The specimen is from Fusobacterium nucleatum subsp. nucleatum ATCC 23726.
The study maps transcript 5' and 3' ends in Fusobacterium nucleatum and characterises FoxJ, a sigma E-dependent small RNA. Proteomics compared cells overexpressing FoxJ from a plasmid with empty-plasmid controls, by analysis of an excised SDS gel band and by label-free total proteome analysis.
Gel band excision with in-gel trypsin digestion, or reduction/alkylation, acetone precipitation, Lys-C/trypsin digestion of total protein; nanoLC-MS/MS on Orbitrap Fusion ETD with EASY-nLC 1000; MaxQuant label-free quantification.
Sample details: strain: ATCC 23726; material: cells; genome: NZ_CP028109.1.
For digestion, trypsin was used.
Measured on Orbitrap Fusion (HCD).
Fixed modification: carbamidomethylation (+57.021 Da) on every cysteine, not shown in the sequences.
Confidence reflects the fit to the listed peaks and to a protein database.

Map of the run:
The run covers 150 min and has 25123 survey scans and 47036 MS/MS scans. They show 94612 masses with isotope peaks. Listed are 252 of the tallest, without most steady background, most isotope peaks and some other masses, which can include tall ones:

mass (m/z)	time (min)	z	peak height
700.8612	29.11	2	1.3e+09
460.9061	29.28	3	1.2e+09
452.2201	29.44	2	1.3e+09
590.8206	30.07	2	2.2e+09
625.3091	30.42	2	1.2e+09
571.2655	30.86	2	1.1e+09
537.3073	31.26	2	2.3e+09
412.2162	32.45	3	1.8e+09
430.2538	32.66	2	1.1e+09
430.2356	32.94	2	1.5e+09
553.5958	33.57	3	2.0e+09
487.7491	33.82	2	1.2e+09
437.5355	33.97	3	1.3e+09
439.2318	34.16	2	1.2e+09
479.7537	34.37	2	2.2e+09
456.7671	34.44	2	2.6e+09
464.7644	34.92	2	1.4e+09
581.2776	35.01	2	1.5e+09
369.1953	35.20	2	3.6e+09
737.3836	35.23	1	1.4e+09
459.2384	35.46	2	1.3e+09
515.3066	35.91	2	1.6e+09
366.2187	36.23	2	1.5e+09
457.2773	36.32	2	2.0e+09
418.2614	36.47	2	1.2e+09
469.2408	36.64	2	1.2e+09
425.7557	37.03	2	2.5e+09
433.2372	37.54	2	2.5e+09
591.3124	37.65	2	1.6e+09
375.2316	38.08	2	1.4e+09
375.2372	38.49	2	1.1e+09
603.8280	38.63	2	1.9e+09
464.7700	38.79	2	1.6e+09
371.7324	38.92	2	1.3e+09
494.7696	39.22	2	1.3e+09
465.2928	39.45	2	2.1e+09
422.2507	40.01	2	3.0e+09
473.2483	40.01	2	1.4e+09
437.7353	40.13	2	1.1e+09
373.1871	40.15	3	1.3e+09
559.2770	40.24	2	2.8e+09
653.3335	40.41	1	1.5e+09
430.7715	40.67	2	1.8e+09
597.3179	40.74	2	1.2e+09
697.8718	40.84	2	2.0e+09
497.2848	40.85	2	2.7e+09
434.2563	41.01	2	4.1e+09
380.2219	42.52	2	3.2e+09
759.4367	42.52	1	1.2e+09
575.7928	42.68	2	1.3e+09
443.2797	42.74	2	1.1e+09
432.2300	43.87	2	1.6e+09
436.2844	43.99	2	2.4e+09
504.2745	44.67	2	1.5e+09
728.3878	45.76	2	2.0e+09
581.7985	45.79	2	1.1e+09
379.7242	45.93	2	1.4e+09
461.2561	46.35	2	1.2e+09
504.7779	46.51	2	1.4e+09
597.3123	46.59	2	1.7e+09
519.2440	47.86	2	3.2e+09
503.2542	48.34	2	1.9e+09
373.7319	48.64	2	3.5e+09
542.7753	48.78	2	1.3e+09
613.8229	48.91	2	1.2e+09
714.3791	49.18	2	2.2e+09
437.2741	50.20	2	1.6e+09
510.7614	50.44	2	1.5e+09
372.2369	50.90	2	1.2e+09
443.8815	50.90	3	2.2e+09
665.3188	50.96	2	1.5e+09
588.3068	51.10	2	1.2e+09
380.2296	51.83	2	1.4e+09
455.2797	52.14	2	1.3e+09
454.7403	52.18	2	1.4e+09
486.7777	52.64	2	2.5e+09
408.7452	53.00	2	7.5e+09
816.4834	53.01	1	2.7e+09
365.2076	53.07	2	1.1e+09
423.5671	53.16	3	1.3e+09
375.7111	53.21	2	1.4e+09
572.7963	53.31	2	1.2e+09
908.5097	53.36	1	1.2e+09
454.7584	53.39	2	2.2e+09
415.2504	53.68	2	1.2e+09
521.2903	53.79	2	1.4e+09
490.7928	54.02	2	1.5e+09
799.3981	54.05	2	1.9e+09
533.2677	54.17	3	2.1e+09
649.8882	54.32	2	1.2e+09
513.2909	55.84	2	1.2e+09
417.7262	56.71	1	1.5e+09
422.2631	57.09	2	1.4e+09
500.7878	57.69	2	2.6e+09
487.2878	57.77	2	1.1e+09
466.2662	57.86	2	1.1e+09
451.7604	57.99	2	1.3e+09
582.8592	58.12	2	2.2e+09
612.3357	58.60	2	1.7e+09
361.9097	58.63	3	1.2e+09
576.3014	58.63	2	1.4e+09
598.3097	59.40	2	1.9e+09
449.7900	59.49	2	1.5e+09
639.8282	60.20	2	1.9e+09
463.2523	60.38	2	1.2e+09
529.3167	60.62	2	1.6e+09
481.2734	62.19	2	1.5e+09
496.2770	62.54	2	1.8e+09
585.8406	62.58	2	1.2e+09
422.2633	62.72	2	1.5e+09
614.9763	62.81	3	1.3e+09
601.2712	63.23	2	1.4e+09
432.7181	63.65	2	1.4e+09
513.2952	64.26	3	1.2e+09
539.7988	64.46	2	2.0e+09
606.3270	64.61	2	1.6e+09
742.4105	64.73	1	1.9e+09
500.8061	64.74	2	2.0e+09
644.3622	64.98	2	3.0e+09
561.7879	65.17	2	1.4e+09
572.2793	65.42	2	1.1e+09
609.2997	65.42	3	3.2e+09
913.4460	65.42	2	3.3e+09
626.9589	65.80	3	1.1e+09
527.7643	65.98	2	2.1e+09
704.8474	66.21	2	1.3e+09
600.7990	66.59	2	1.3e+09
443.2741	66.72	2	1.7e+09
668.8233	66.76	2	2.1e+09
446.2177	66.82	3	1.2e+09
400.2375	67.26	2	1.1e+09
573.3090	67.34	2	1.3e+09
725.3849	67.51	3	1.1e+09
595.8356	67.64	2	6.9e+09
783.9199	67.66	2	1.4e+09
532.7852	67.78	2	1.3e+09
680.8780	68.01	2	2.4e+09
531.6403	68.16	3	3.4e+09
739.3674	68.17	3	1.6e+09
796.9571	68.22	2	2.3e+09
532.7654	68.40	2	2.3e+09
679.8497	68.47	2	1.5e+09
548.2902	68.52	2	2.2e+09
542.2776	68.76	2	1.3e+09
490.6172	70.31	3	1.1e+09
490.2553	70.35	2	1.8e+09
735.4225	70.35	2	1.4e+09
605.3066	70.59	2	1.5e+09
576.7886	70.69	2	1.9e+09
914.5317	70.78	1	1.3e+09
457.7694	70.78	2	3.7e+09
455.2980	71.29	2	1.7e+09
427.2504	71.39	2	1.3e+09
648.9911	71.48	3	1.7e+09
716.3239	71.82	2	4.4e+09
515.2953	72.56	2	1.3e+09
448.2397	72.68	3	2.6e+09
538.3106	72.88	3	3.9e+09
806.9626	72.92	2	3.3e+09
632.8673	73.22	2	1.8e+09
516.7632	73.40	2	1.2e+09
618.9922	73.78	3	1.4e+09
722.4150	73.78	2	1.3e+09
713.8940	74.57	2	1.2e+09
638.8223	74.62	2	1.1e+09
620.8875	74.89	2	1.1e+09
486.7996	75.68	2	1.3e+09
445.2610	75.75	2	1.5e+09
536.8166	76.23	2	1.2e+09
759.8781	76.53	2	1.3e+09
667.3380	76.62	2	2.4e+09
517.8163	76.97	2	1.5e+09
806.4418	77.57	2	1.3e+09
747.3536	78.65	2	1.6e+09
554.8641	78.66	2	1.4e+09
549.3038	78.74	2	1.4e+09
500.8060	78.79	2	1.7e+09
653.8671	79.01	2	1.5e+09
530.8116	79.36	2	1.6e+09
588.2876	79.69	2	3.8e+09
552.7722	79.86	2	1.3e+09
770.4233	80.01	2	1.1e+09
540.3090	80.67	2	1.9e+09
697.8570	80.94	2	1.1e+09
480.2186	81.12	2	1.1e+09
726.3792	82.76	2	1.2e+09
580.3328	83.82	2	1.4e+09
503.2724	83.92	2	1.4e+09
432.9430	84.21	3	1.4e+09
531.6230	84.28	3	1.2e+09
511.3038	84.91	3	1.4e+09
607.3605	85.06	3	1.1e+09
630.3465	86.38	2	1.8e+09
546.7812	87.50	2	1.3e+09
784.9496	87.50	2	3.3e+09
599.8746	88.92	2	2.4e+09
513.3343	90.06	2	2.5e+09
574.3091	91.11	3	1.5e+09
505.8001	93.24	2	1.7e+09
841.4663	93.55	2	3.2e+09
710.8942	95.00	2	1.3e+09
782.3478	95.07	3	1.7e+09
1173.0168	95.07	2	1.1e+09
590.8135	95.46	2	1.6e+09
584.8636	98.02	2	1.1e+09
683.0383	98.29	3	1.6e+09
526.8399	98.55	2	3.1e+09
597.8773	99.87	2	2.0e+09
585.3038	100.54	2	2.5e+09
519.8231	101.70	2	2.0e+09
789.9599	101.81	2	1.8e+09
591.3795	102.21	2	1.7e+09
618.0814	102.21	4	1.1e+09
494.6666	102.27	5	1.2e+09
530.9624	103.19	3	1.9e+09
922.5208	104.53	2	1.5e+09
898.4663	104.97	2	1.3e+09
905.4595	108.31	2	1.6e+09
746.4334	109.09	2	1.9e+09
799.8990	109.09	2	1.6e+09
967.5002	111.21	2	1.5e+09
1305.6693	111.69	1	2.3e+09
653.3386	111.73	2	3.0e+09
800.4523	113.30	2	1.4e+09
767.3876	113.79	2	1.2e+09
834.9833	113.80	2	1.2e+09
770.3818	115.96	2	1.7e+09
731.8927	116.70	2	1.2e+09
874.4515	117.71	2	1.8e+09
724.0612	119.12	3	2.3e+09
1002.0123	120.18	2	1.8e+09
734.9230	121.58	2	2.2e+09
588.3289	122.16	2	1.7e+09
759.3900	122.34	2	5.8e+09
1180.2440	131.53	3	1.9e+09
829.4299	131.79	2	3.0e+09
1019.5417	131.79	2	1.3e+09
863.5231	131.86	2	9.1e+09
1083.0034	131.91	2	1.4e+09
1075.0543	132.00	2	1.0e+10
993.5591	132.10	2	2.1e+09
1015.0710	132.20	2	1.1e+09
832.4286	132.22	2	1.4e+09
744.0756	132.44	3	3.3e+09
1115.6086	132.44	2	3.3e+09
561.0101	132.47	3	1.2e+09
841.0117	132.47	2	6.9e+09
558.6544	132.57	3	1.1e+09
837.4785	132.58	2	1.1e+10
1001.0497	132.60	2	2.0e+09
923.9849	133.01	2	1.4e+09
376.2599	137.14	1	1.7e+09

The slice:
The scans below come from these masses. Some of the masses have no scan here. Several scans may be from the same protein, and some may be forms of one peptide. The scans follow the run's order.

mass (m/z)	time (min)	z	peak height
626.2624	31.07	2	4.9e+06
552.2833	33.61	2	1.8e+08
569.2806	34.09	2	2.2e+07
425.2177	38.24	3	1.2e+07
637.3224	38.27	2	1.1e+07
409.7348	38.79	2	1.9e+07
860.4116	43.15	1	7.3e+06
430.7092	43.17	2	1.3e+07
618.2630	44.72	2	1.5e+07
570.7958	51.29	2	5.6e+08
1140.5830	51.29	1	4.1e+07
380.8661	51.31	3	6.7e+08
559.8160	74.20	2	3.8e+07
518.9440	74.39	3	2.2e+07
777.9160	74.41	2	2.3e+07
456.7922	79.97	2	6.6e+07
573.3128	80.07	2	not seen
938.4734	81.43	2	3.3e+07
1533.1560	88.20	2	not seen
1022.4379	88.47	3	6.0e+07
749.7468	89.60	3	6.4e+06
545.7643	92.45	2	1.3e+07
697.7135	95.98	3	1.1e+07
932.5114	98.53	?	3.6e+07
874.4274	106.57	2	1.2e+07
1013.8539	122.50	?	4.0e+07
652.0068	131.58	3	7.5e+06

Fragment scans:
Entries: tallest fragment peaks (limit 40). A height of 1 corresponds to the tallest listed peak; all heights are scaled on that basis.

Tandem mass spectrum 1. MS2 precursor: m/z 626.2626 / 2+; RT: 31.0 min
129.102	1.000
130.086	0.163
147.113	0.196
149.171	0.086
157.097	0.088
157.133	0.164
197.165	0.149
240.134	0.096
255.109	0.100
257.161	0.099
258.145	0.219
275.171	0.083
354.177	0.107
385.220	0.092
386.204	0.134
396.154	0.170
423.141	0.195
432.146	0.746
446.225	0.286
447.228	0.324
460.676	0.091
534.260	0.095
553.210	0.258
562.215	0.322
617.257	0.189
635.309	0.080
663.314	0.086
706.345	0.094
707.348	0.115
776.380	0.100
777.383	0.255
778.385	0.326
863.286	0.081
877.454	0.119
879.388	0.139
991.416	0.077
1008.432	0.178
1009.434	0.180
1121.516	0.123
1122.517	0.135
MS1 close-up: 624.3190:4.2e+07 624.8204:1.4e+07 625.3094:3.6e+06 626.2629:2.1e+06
What it could be:
1) EMM(+15.99)HNFSPDK: more likely than not
2) EM(+15.99)MHNFSPDK: less likely
Peak identities for the first candidate: y1-H2O 129.102; y1-NH3 130.086; y1 147.113; y6^2 354.177; y4 446.225; b9^2 553.210; precursor-H2O^2 617.257; y6 707.348; y8 991.416

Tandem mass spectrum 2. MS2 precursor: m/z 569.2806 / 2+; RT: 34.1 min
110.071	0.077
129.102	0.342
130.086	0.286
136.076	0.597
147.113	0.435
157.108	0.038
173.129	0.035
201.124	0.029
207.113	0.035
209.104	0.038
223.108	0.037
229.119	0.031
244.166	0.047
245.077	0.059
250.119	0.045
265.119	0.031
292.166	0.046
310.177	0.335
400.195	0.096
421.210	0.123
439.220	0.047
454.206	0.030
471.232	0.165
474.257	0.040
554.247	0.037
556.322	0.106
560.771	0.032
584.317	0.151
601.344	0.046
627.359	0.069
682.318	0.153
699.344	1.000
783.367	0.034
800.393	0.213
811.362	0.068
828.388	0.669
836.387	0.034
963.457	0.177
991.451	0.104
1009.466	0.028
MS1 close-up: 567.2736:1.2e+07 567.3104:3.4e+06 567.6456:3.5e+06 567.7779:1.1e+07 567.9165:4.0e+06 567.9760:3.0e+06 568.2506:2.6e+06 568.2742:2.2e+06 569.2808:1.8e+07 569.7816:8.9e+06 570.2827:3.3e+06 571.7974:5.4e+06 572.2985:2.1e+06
What it could be:
1) RNEAIDEYK: almost certain
Peak identities: y1-H2O 129.102; y1-NH3 130.086; imm(Y) 136.076; y1 147.113; internal ID-CO 201.124; internal ID 229.119; internal DE 245.077; y2-H2O 292.166; y2 310.177; b3 400.195; y3-H2O 421.210; y3 439.220; b4-NH3 454.206; b4 471.232; y4 554.247; a5 556.322; precursor-NH3^2 560.771; b5 584.317; b6-NH3 682.318; b6 699.344; a7 800.393; b7-NH3 811.362; b7 828.388; a8 963.457; b8 991.451

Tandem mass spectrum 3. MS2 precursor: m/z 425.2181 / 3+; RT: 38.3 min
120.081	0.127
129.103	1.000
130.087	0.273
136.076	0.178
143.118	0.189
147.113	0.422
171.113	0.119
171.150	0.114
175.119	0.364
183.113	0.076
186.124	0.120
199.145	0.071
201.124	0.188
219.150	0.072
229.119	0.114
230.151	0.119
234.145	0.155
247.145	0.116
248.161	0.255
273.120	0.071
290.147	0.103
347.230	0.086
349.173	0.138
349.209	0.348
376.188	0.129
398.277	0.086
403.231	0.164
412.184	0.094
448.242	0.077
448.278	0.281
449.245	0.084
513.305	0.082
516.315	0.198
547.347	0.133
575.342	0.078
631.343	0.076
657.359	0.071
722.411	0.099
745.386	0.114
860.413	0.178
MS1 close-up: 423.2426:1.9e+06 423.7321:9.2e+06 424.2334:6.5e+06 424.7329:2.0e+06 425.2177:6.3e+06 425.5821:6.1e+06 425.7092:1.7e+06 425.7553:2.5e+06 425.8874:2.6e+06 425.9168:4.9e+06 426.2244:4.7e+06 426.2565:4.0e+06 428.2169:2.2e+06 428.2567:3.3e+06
What it could be:
1) VEGKDNDLIDR: almost certain
Peak identities: y1 175.119; a2 201.124; b2 229.119; y2-NH3 273.120; y2 290.147; y3 403.231; y4 516.315; y5 631.343; y6 745.386; y7 860.413
Apparently also in the isolation window: KVAVDSGAVVTTK, 3+, precursor 425.58. Ions: y1 147.113; y2 248.161; y3 349.209; b4 398.277; y4 448.278; b5 513.305; y5 547.347; b7 657.359

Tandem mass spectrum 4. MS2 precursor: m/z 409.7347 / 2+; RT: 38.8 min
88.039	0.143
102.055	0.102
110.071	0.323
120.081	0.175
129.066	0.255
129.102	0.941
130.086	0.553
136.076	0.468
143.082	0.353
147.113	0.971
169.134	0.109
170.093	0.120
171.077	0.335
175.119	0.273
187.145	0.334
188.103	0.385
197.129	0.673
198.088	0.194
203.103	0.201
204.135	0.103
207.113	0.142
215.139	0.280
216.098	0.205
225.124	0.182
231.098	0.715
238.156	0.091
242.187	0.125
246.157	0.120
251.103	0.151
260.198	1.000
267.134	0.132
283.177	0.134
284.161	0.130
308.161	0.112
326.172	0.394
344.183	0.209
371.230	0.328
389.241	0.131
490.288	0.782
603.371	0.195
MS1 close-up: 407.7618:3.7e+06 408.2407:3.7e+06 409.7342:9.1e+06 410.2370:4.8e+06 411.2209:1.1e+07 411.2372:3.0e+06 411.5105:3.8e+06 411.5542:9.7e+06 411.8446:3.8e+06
What it could be:
1) NTITEIK: almost certain
Peak identities: imm(E) 102.055; y1-H2O 129.102; y1-NH3 130.086; y1 147.113; a2 188.103; b2-H2O 198.088; b2 216.098; y2-H2O 242.187; y2 260.198; internal ITE-H2O 326.172; internal ITE 344.183; y3-H2O 371.230; y3 389.241; y4 490.288; y5 603.371

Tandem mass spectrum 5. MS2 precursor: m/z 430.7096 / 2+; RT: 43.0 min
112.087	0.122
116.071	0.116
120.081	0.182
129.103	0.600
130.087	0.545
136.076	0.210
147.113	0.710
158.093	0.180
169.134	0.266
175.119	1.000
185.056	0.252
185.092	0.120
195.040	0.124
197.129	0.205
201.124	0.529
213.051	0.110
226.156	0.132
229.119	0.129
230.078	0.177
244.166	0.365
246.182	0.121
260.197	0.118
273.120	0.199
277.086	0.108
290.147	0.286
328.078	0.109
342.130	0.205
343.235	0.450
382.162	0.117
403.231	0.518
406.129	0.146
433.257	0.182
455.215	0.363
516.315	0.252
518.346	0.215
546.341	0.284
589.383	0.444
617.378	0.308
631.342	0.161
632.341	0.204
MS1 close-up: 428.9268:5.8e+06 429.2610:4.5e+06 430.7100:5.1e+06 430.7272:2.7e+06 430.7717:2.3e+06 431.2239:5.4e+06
Compared with scan 3, this peptide measures about 413.23 Da lighter. Recurring here: that scan's y1, y2, y3, y4 and y5.
What it could be:
1) DNDLIDR: almost certain
Peak identities: imm(R-NH3) 112.087; y1-NH3 158.093; y1 175.119; b2-NH3 213.051; b2 230.078; y2-NH3 273.120; y2 290.147; b3-NH3 328.078; y3 403.231; y4 516.315; y5 631.342

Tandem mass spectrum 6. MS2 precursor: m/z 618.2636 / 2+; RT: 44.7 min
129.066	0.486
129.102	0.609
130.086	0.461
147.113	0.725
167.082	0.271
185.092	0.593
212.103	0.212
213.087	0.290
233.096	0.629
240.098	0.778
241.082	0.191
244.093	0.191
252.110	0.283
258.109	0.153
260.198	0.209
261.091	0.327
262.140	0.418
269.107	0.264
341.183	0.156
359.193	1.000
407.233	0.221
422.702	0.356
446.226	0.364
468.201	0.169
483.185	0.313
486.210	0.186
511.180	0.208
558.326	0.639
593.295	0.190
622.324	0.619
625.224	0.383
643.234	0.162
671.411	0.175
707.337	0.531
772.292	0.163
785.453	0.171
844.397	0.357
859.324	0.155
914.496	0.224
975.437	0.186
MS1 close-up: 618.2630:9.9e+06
What it could be:
1) EMMHNFSPDK: almost certain
Peak identities: y1-H2O 129.102; y1-NH3 130.086; y1 147.113; internal SP-H2O 167.082; internal SP 185.092; internal PD 213.087; a2 233.096; internal HN 252.110; b2 261.091; y2 262.140; internal MH 269.107; y3-H2O 341.183; y3 359.193; y7^2 422.702; y4 446.226; internal HNFS 486.210; b4-H2O 511.180; y5 593.295; b5-H2O 625.224; b5 643.234; y6 707.337; b6-H2O 772.292; y7 844.397; b7-H2O 859.324; y8 975.437

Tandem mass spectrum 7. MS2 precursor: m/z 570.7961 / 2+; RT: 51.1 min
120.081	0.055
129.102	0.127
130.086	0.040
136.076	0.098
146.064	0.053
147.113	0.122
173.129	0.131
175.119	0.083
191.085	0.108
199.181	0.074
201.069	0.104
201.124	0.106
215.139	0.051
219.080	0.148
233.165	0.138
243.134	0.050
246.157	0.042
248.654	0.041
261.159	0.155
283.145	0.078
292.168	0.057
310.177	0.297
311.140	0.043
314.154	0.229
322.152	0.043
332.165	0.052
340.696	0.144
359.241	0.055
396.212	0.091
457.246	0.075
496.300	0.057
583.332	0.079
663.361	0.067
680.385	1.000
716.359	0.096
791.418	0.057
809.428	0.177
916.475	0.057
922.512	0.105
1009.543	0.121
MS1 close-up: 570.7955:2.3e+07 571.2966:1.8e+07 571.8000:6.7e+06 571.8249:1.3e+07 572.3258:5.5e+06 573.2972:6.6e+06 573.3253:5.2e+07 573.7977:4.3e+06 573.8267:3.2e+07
What it could be:
1) MSLEPSHLAR: almost certain
Peak identities: internal SL-CO 173.129; y1 175.119; a2 191.085; b2-H2O 201.069; internal SL 201.124; internal LE-CO 215.139; b2 219.080; internal LE 243.134; y2 246.157; y5^2 292.168; b3-H2O 314.154; internal PSH 322.152; b3 332.165; y6^2 340.696; y3 359.241; y7-H2O^2 396.212; y4 496.300; y5 583.332; y6-NH3 663.361; y6 680.385; y7-H2O 791.418; y7 809.428; y8 922.512; y9 1009.543

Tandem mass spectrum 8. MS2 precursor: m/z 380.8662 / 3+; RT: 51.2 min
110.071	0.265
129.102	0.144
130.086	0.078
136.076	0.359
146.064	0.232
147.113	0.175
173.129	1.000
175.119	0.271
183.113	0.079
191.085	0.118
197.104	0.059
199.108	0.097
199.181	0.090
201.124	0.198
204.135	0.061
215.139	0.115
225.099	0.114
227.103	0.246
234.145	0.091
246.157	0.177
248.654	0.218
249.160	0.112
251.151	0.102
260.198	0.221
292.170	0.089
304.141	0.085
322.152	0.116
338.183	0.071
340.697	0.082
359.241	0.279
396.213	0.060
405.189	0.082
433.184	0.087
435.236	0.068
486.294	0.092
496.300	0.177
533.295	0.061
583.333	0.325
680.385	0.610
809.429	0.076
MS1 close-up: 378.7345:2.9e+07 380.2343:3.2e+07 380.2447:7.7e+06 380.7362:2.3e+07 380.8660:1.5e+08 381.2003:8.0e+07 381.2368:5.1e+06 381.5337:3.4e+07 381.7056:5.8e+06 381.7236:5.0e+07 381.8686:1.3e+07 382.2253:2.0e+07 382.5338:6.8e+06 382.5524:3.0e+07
The same neutral mass as scan 7, at another charge and at about the same time. Recurring here: that scan's y2, y3, y4, y5, y5^2, y6, y6^2 and y7.
What it could be:
1) MSLEPSHLAR: almost certain
Peak identities: imm(H) 110.071; y1 175.119; a2 191.085; y2 246.157; y4^2 248.654; y5^2 292.170; internal PSH-H2O 304.141; internal PSH 322.152; internal SHL 338.183; y6^2 340.697; y3 359.241; y7-H2O^2 396.213; internal PSHL 435.236; y4 496.300; y5 583.333; y6 680.385; y7 809.429

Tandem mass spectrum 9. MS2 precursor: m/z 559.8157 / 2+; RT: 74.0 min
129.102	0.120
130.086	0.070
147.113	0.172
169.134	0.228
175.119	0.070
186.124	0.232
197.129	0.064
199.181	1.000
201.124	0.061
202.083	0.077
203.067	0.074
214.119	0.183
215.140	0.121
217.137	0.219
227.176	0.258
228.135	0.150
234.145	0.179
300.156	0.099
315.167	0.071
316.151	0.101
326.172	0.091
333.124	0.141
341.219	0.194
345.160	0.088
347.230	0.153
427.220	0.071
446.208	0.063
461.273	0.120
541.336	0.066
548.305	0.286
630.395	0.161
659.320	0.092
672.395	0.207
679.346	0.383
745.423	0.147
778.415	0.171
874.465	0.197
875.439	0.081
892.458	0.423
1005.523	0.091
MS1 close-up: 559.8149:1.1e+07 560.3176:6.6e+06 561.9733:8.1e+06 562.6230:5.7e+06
What it could be:
1) IINVMSNLSK: about even
2) LINVMSNLSK: about even
Peak identities for the first candidate: y1-H2O 129.102; y1-NH3 130.086; y1 147.113; internal NV-CO 186.124; a2 199.181; internal LS 201.124; internal SN 202.083; internal NV 214.119; b2 227.176; internal IN 228.135; y2 234.145; internal SNL 315.167; internal MSN 333.124; b3 341.219; internal NVM 345.160; y3 347.230; internal MSNL 446.208; y4 461.273; y5 548.305; y6 679.346; y7 778.415; y8-NH3 875.439; y8 892.458

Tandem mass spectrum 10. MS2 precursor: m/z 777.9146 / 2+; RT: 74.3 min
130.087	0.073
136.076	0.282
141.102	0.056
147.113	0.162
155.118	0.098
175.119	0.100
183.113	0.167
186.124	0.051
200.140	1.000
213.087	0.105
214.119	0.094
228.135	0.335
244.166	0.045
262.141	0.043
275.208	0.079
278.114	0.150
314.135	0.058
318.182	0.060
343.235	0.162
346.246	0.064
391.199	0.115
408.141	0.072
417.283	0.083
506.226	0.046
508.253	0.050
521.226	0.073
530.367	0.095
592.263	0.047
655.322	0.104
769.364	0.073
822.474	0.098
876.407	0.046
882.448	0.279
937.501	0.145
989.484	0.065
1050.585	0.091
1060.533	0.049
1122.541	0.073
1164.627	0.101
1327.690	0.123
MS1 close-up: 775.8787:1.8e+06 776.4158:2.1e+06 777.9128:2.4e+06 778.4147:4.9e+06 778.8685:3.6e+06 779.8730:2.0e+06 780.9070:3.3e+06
What it could be:
1) NIYNIDYELAAKK: almost certain
Peak identities: y1-NH3 130.087; imm(Y) 136.076; y1 147.113; a2 200.140; b2 228.135; y2 275.208; internal YN 278.114; y3 346.246; b3 391.199; internal DYE 408.141; y4 417.283; internal YNID 506.226; internal IDYE 521.226; y5 530.367; y7 822.474; y8 937.501; y9 1050.585; y10 1164.627; y11 1327.690

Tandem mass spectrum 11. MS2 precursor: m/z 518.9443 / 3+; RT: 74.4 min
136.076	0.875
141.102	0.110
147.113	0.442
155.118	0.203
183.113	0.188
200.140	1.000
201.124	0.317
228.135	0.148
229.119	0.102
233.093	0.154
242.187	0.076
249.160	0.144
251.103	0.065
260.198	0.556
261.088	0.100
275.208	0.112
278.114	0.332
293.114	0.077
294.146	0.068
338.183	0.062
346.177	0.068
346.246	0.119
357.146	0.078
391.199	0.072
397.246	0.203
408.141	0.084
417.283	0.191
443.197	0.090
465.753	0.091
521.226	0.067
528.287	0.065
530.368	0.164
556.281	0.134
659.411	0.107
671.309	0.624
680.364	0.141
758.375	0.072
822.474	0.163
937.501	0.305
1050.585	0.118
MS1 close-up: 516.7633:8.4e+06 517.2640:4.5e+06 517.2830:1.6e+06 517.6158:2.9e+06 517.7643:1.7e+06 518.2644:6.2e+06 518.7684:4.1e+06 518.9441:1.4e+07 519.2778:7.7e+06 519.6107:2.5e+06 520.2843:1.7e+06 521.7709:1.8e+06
The same neutral mass as scan 10, at another charge and at about the same time. The peaks in common include that scan's y1, y2, y3, y4, y5, y7, y8 and y9.
What it could be:
1) NIYNIDYELAAKK: almost certain
Peak identities: imm(Y) 136.076; y1 147.113; a2 200.140; internal ID-CO 201.124; b2 228.135; internal ID 229.119; y2 275.208; internal YN 278.114; internal YE 293.114; y3 346.246; b3 391.199; internal DYE 408.141; y4 417.283; internal IDYE 521.226; y5 530.368; y6 659.411; y7 822.474; y8 937.501; y9 1050.585

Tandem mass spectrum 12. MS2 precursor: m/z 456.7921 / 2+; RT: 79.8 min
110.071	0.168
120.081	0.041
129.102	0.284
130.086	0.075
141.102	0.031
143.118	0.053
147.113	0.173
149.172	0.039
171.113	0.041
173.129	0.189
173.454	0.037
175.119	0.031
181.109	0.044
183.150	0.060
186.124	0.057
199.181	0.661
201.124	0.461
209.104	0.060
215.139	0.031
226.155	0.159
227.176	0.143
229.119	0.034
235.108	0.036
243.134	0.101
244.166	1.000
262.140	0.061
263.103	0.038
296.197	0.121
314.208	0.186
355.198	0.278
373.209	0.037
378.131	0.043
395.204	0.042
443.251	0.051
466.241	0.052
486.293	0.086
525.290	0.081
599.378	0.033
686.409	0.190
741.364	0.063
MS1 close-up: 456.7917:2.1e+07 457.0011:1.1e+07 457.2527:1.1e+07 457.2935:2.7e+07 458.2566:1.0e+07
What it could be:
1) LLSILEPK: almost certain
Peak identities: y1-H2O 129.102; y1-NH3 130.086; y1 147.113; internal LS-CO 173.129; a2 199.181; internal LS 201.124; internal LE-CO 215.139; y2-H2O 226.155; b2 227.176; internal LE 243.134; y2 244.166; b3-H2O 296.197; b3 314.208; y3-H2O 355.198; y3 373.209; internal SILE 443.251; y4 486.293; y5 599.378; y6 686.409

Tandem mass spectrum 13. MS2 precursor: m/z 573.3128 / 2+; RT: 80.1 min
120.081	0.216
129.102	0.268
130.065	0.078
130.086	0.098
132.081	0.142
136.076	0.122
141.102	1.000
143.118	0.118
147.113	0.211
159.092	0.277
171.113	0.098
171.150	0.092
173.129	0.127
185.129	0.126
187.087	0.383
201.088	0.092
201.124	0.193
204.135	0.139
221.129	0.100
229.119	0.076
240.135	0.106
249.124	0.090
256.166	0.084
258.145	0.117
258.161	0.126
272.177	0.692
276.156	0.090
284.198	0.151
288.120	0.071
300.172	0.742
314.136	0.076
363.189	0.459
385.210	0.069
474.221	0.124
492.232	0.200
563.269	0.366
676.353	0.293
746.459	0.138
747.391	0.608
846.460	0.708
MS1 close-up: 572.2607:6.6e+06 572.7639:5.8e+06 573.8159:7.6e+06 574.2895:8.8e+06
What it could be:
1) LWVALAESEK: almost certain
Peak identities: y1-H2O 129.102; y1-NH3 130.086; internal VA-CO 143.118; y1 147.113; imm(W) 159.092; internal VA 171.113; internal AL 185.129; internal AE 201.088; internal ALA 256.166; y2-H2O 258.145; a2 272.177; y2 276.156; internal VAL 284.198; internal AES 288.120; b2 300.172; y3 363.189; internal ALAE 385.210; y4-H2O 474.221; y4 492.232; y5 563.269; y6 676.353; y7 747.391; y8 846.460

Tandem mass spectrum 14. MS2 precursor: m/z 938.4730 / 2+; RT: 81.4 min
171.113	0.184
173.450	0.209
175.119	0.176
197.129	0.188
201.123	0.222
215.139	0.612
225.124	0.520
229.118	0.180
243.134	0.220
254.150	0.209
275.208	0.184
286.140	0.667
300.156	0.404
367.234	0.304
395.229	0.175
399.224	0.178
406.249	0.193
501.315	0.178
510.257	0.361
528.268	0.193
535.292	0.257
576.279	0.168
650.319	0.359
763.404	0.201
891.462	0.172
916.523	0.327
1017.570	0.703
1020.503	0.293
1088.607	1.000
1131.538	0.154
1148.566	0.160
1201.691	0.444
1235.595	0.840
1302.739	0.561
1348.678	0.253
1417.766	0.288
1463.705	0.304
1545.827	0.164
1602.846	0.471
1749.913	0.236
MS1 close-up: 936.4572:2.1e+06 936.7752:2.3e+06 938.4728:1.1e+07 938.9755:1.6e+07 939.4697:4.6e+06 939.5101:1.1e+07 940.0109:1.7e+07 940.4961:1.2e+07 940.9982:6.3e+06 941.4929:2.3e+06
What it could be:
1) ELGLDISQEQIDEMKK: almost certain
Peak identities: internal LG 171.113; internal IS 201.123; a2 215.139; b2-H2O 225.124; internal LD 229.118; b2 243.134; y2 275.208; internal GLD 286.140; b3 300.156; b4-H2O 395.229; internal LGLD 399.224; y3 406.249; b5-H2O 510.257; b5 528.268; y4 535.292; y5 650.319; y6 763.404; y7 891.462; y8 1020.503; y9-NH3 1131.538; y9 1148.566; y10 1235.595; y11 1348.678; y12 1463.705

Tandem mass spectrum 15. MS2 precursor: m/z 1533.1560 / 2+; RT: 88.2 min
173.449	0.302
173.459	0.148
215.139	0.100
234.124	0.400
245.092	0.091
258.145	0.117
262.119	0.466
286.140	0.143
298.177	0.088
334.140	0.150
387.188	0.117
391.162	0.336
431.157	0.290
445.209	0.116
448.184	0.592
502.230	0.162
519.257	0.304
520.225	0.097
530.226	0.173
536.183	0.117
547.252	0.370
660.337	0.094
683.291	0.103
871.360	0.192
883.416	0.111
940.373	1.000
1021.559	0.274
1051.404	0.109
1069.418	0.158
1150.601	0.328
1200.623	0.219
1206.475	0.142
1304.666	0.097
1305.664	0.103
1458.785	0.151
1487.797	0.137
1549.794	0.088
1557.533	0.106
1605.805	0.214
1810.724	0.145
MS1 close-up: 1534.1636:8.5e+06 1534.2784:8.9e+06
What it could be:
1) NFEGVITTYTEPENYTHEPCYDEEK: highly likely
Peak identities: internal IT 215.139; a2 234.124; b2-NH3 245.092; y2-H2O 258.145; b2 262.119; internal EGV 286.140; internal FEG 334.140; y3-H2O 387.188; b3 391.162; b4-NH3 431.157; b4 448.184; a5 519.257; y4 520.225; b5-NH3 530.226; internal PCYD 536.183; b5 547.252; b6 660.337; y5 683.291; y7 940.373; y8-H2O 1051.404; y8 1069.418; y9 1206.475; y14 1810.724

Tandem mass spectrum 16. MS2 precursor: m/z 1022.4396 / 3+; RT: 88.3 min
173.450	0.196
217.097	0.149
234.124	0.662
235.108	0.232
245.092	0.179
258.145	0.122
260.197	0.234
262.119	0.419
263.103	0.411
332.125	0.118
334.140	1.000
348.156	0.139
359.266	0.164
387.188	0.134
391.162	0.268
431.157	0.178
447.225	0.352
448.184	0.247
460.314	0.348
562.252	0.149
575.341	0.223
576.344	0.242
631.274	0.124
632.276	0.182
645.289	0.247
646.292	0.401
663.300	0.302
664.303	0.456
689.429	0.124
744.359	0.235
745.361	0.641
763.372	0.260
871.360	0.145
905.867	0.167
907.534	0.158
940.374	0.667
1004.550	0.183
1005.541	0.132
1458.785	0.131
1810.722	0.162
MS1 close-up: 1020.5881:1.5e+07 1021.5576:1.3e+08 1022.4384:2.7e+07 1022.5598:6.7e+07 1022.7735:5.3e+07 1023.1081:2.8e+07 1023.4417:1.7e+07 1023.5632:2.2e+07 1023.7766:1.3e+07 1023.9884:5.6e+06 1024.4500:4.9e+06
Same neutral mass as scan 15, in a different charge state and at about the same time. The peaks in common include scan 15's b2, b3, b4, y7 and y14.
What it could be:
1) NFEGVITTYTEPENYTHEPCYDEEK: about even
Peak identities: a2 234.124; b2-NH3 245.092; y2-H2O 258.145; b2 262.119; internal FEG 334.140; y3-H2O 387.188; b3 391.162; b4-NH3 431.157; b4 448.184; b7-NH3 744.359; y14^2 905.867; y7 940.374; y14 1810.722

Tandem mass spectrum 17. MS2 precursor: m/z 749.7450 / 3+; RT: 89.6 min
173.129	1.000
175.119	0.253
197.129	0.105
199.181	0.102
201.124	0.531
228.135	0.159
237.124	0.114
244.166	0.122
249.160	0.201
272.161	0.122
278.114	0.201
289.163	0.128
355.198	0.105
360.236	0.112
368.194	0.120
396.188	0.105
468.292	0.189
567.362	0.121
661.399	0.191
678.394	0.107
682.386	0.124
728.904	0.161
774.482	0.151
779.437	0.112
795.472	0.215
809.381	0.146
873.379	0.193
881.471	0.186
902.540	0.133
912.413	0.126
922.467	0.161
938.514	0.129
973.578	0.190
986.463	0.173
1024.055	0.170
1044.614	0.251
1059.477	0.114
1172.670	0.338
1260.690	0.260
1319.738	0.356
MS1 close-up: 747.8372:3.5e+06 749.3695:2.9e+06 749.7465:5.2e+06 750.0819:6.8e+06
What it could be:
1) SIATLGFTHFQAAQLTTVGKR: almost certain
Peak identities: a2 173.129; y1 175.119; b2 201.124; a3 244.166; b3 272.161; b4-H2O 355.198; y3 360.236; y6 661.399; y13^2 728.904; y7 774.482; y16^2 881.471; y8 902.540; y9 973.578; y19^2 1024.055; y10 1044.614; y11 1172.670; y12 1319.738

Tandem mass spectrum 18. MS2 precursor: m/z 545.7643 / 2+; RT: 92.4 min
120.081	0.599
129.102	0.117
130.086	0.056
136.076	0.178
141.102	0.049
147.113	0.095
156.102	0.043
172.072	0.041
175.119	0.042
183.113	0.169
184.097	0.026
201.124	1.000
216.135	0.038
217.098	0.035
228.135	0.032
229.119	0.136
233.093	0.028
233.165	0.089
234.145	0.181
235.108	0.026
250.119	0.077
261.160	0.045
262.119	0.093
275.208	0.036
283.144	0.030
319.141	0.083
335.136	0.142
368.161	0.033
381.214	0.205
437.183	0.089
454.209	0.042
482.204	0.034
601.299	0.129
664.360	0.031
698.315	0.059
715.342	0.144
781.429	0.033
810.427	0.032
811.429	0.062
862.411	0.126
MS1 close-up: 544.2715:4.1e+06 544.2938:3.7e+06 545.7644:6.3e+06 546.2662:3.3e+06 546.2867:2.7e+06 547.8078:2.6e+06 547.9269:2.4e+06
What it could be:
1) DLFNGYFSK: almost certain
Peak identities: imm(F) 120.081; y1-H2O 129.102; y1-NH3 130.086; imm(Y) 136.076; y1 147.113; internal NG 172.072; a2 201.124; y2-H2O 216.135; internal FS-H2O 217.098; b2 229.119; internal LF-CO 233.165; y2 234.145; internal FS 235.108; internal LF 261.160; internal FN 262.119; internal FNG 319.141; internal NGY 335.136; internal GYF 368.161; y3 381.214; internal FNGY 482.204; y5 601.299; y6-NH3 698.315; y6 715.342; y7 862.411

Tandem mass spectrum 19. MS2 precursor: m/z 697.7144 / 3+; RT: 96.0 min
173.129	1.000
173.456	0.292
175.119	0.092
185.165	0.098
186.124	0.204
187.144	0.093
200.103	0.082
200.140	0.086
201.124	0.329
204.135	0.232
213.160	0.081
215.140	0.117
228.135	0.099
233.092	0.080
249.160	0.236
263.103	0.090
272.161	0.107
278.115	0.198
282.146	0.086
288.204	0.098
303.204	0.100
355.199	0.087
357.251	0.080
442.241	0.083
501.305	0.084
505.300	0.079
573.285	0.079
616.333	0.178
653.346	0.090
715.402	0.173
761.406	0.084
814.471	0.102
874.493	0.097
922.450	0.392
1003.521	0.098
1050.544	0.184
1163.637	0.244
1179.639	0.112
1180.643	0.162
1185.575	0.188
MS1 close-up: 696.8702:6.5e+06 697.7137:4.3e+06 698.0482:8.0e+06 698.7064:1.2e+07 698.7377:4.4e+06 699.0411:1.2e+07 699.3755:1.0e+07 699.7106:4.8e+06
Relative to scan 17, this peptide measures about 156.09 Da lighter. Recurring here: that scan's b2 and b3. Moved by the same mass: scan 17's y6 to 505.300 (y5 here), y12 to 1163.637 (y11 here).
What it could be:
1) SIATLGFTHFQAAQLTTVGK: highly likely
Peak identities: a2 173.129; y2-H2O 186.124; b2 201.124; y2 204.135; b3 272.161; y3 303.204; b4-H2O 355.199; y5 505.300; y11 1163.637

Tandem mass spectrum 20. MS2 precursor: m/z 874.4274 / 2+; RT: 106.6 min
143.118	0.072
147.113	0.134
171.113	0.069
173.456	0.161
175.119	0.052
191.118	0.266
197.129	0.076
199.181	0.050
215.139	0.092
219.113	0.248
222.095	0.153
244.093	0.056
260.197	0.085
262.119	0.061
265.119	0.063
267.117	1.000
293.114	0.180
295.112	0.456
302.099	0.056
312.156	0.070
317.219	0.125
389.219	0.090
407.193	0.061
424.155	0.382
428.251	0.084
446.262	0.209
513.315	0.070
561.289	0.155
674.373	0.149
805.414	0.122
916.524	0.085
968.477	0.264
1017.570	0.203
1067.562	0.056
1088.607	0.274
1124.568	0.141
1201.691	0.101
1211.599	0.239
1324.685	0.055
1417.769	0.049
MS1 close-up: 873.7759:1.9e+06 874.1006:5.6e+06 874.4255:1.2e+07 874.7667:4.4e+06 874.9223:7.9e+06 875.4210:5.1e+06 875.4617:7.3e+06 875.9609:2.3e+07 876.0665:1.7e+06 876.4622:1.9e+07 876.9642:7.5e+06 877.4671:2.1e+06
What it could be:
1) MYEISGVYMLDEGLK: highly likely
Peak identities: internal GL-CO 143.118; y1 147.113; internal GL 171.113; y2 260.197; internal YE-CO 265.119; a2 267.117; internal YE 293.114; b2 295.112; internal DEG 302.099; y3 317.219; internal SGVY 407.193; b3 424.155; y4-H2O 428.251; y4 446.262; y5 561.289; y6 674.373; y7 805.414; y8 968.477; y10 1124.568; y11 1211.599; y12 1324.685

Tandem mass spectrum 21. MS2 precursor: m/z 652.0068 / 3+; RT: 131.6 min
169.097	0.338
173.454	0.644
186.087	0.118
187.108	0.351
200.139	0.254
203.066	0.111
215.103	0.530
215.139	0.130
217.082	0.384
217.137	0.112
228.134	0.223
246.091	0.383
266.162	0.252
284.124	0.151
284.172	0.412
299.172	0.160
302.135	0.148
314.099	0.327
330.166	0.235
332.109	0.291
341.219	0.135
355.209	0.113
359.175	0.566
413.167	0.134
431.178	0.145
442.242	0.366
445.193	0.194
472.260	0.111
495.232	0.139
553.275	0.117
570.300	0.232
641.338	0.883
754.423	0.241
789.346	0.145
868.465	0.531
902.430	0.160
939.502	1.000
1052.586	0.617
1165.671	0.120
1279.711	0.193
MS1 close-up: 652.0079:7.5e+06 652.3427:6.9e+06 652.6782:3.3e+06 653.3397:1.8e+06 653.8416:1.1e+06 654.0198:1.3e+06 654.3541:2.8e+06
What it could be:
1) VDSEIMNLLANIAQSAHK: almost certain
Peak identities: internal AN 186.087; a2 187.108; internal NL-CO 200.139; internal DS 203.066; b2 215.103; internal SE 217.082; internal NL 228.134; internal MN 246.091; y2-H2O 266.162; b3-H2O 284.124; y2 284.172; internal LAN 299.172; b3 302.135; internal DSE-H2O 314.099; internal SEI 330.166; internal DSE 332.109; internal NLL 341.219; y3 355.209; internal IMN 359.175; b4-H2O 413.167; b4 431.178; y4 442.242; internal DSEI 445.193; internal IMNL 472.260; y5-NH3 553.275; y5 570.300; y6 641.338; y7 754.423; b7 789.346; y8 868.465; b8 902.430; y9 939.502; y10 1052.586; y11 1165.671; y12 1279.711

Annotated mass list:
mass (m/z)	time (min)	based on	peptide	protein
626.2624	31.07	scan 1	EMM(+15.99)HNFSPDK (site uncertain)	purB
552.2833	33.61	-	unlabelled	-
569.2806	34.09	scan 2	RNEAIDEYK	Uncharacterized protein (D5RAS4)
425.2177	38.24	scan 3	VEGKDNDLIDR	purB
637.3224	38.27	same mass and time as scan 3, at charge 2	VEGKDNDLIDR	purB
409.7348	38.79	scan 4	NTITEIK	Uncharacterized protein (D5RAS4)
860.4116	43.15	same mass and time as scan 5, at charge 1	DNDLIDR	purB
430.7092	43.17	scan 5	DNDLIDR	purB
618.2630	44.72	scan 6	EMMHNFSPDK	purB
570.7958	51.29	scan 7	MSLEPSHLAR	kamA
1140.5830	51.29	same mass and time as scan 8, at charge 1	MSLEPSHLAR	kamA
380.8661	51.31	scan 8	MSLEPSHLAR	kamA
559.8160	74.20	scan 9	IINVMSNLSK (I or L uncertain)	purB
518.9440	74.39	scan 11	NIYNIDYELAAKK	purB
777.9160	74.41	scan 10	NIYNIDYELAAKK	purB
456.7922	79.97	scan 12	LLSILEPK	purB
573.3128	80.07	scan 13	LWVALAESEK	purB
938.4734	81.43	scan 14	ELGLDISQEQIDEMKK	purB
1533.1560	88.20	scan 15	NFEGVITTYTEPENYTHEPCYDEEK	kamA
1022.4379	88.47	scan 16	NFEGVITTYTEPENYTHEPCYDEEK (uncertain)	kamA, if the peptide is right
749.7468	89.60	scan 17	SIATLGFTHFQAAQLTTVGKR	purB
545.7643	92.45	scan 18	DLFNGYFSK	purB
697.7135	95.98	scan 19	SIATLGFTHFQAAQLTTVGK	purB
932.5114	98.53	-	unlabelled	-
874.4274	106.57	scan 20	MYEISGVYMLDEGLK	kamA
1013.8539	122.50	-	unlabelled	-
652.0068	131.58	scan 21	VDSEIMNLLANIAQSAHK	purB

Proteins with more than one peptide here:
- Scans 1, 3, 5, 6, 9, 10, 11, 12, 13, 14, 17, 18, 19 and 21: 12 peptides of Adenylosuccinate lyase (purB, D5RBX9). These scans cover residues 18-27, 35-73, 128-137, 144-164, 203-211, 240-257, 409-419 and 433-440 of its 477 residues.
- Scans 2 and 4: 2 peptides of Uncharacterized protein (HMPREF0397_0309, D5RAS4). These scans cover residues 64-72 and 99-105 of its 212 residues.
- Scans 7, 8, 15 and 20: 3 peptides of L-lysine 2,3-aminomutase (kamA, Q8RHX4). These scans cover residues 359-383 and 387-411 of its 425 residues. Scan 16 may belong here too.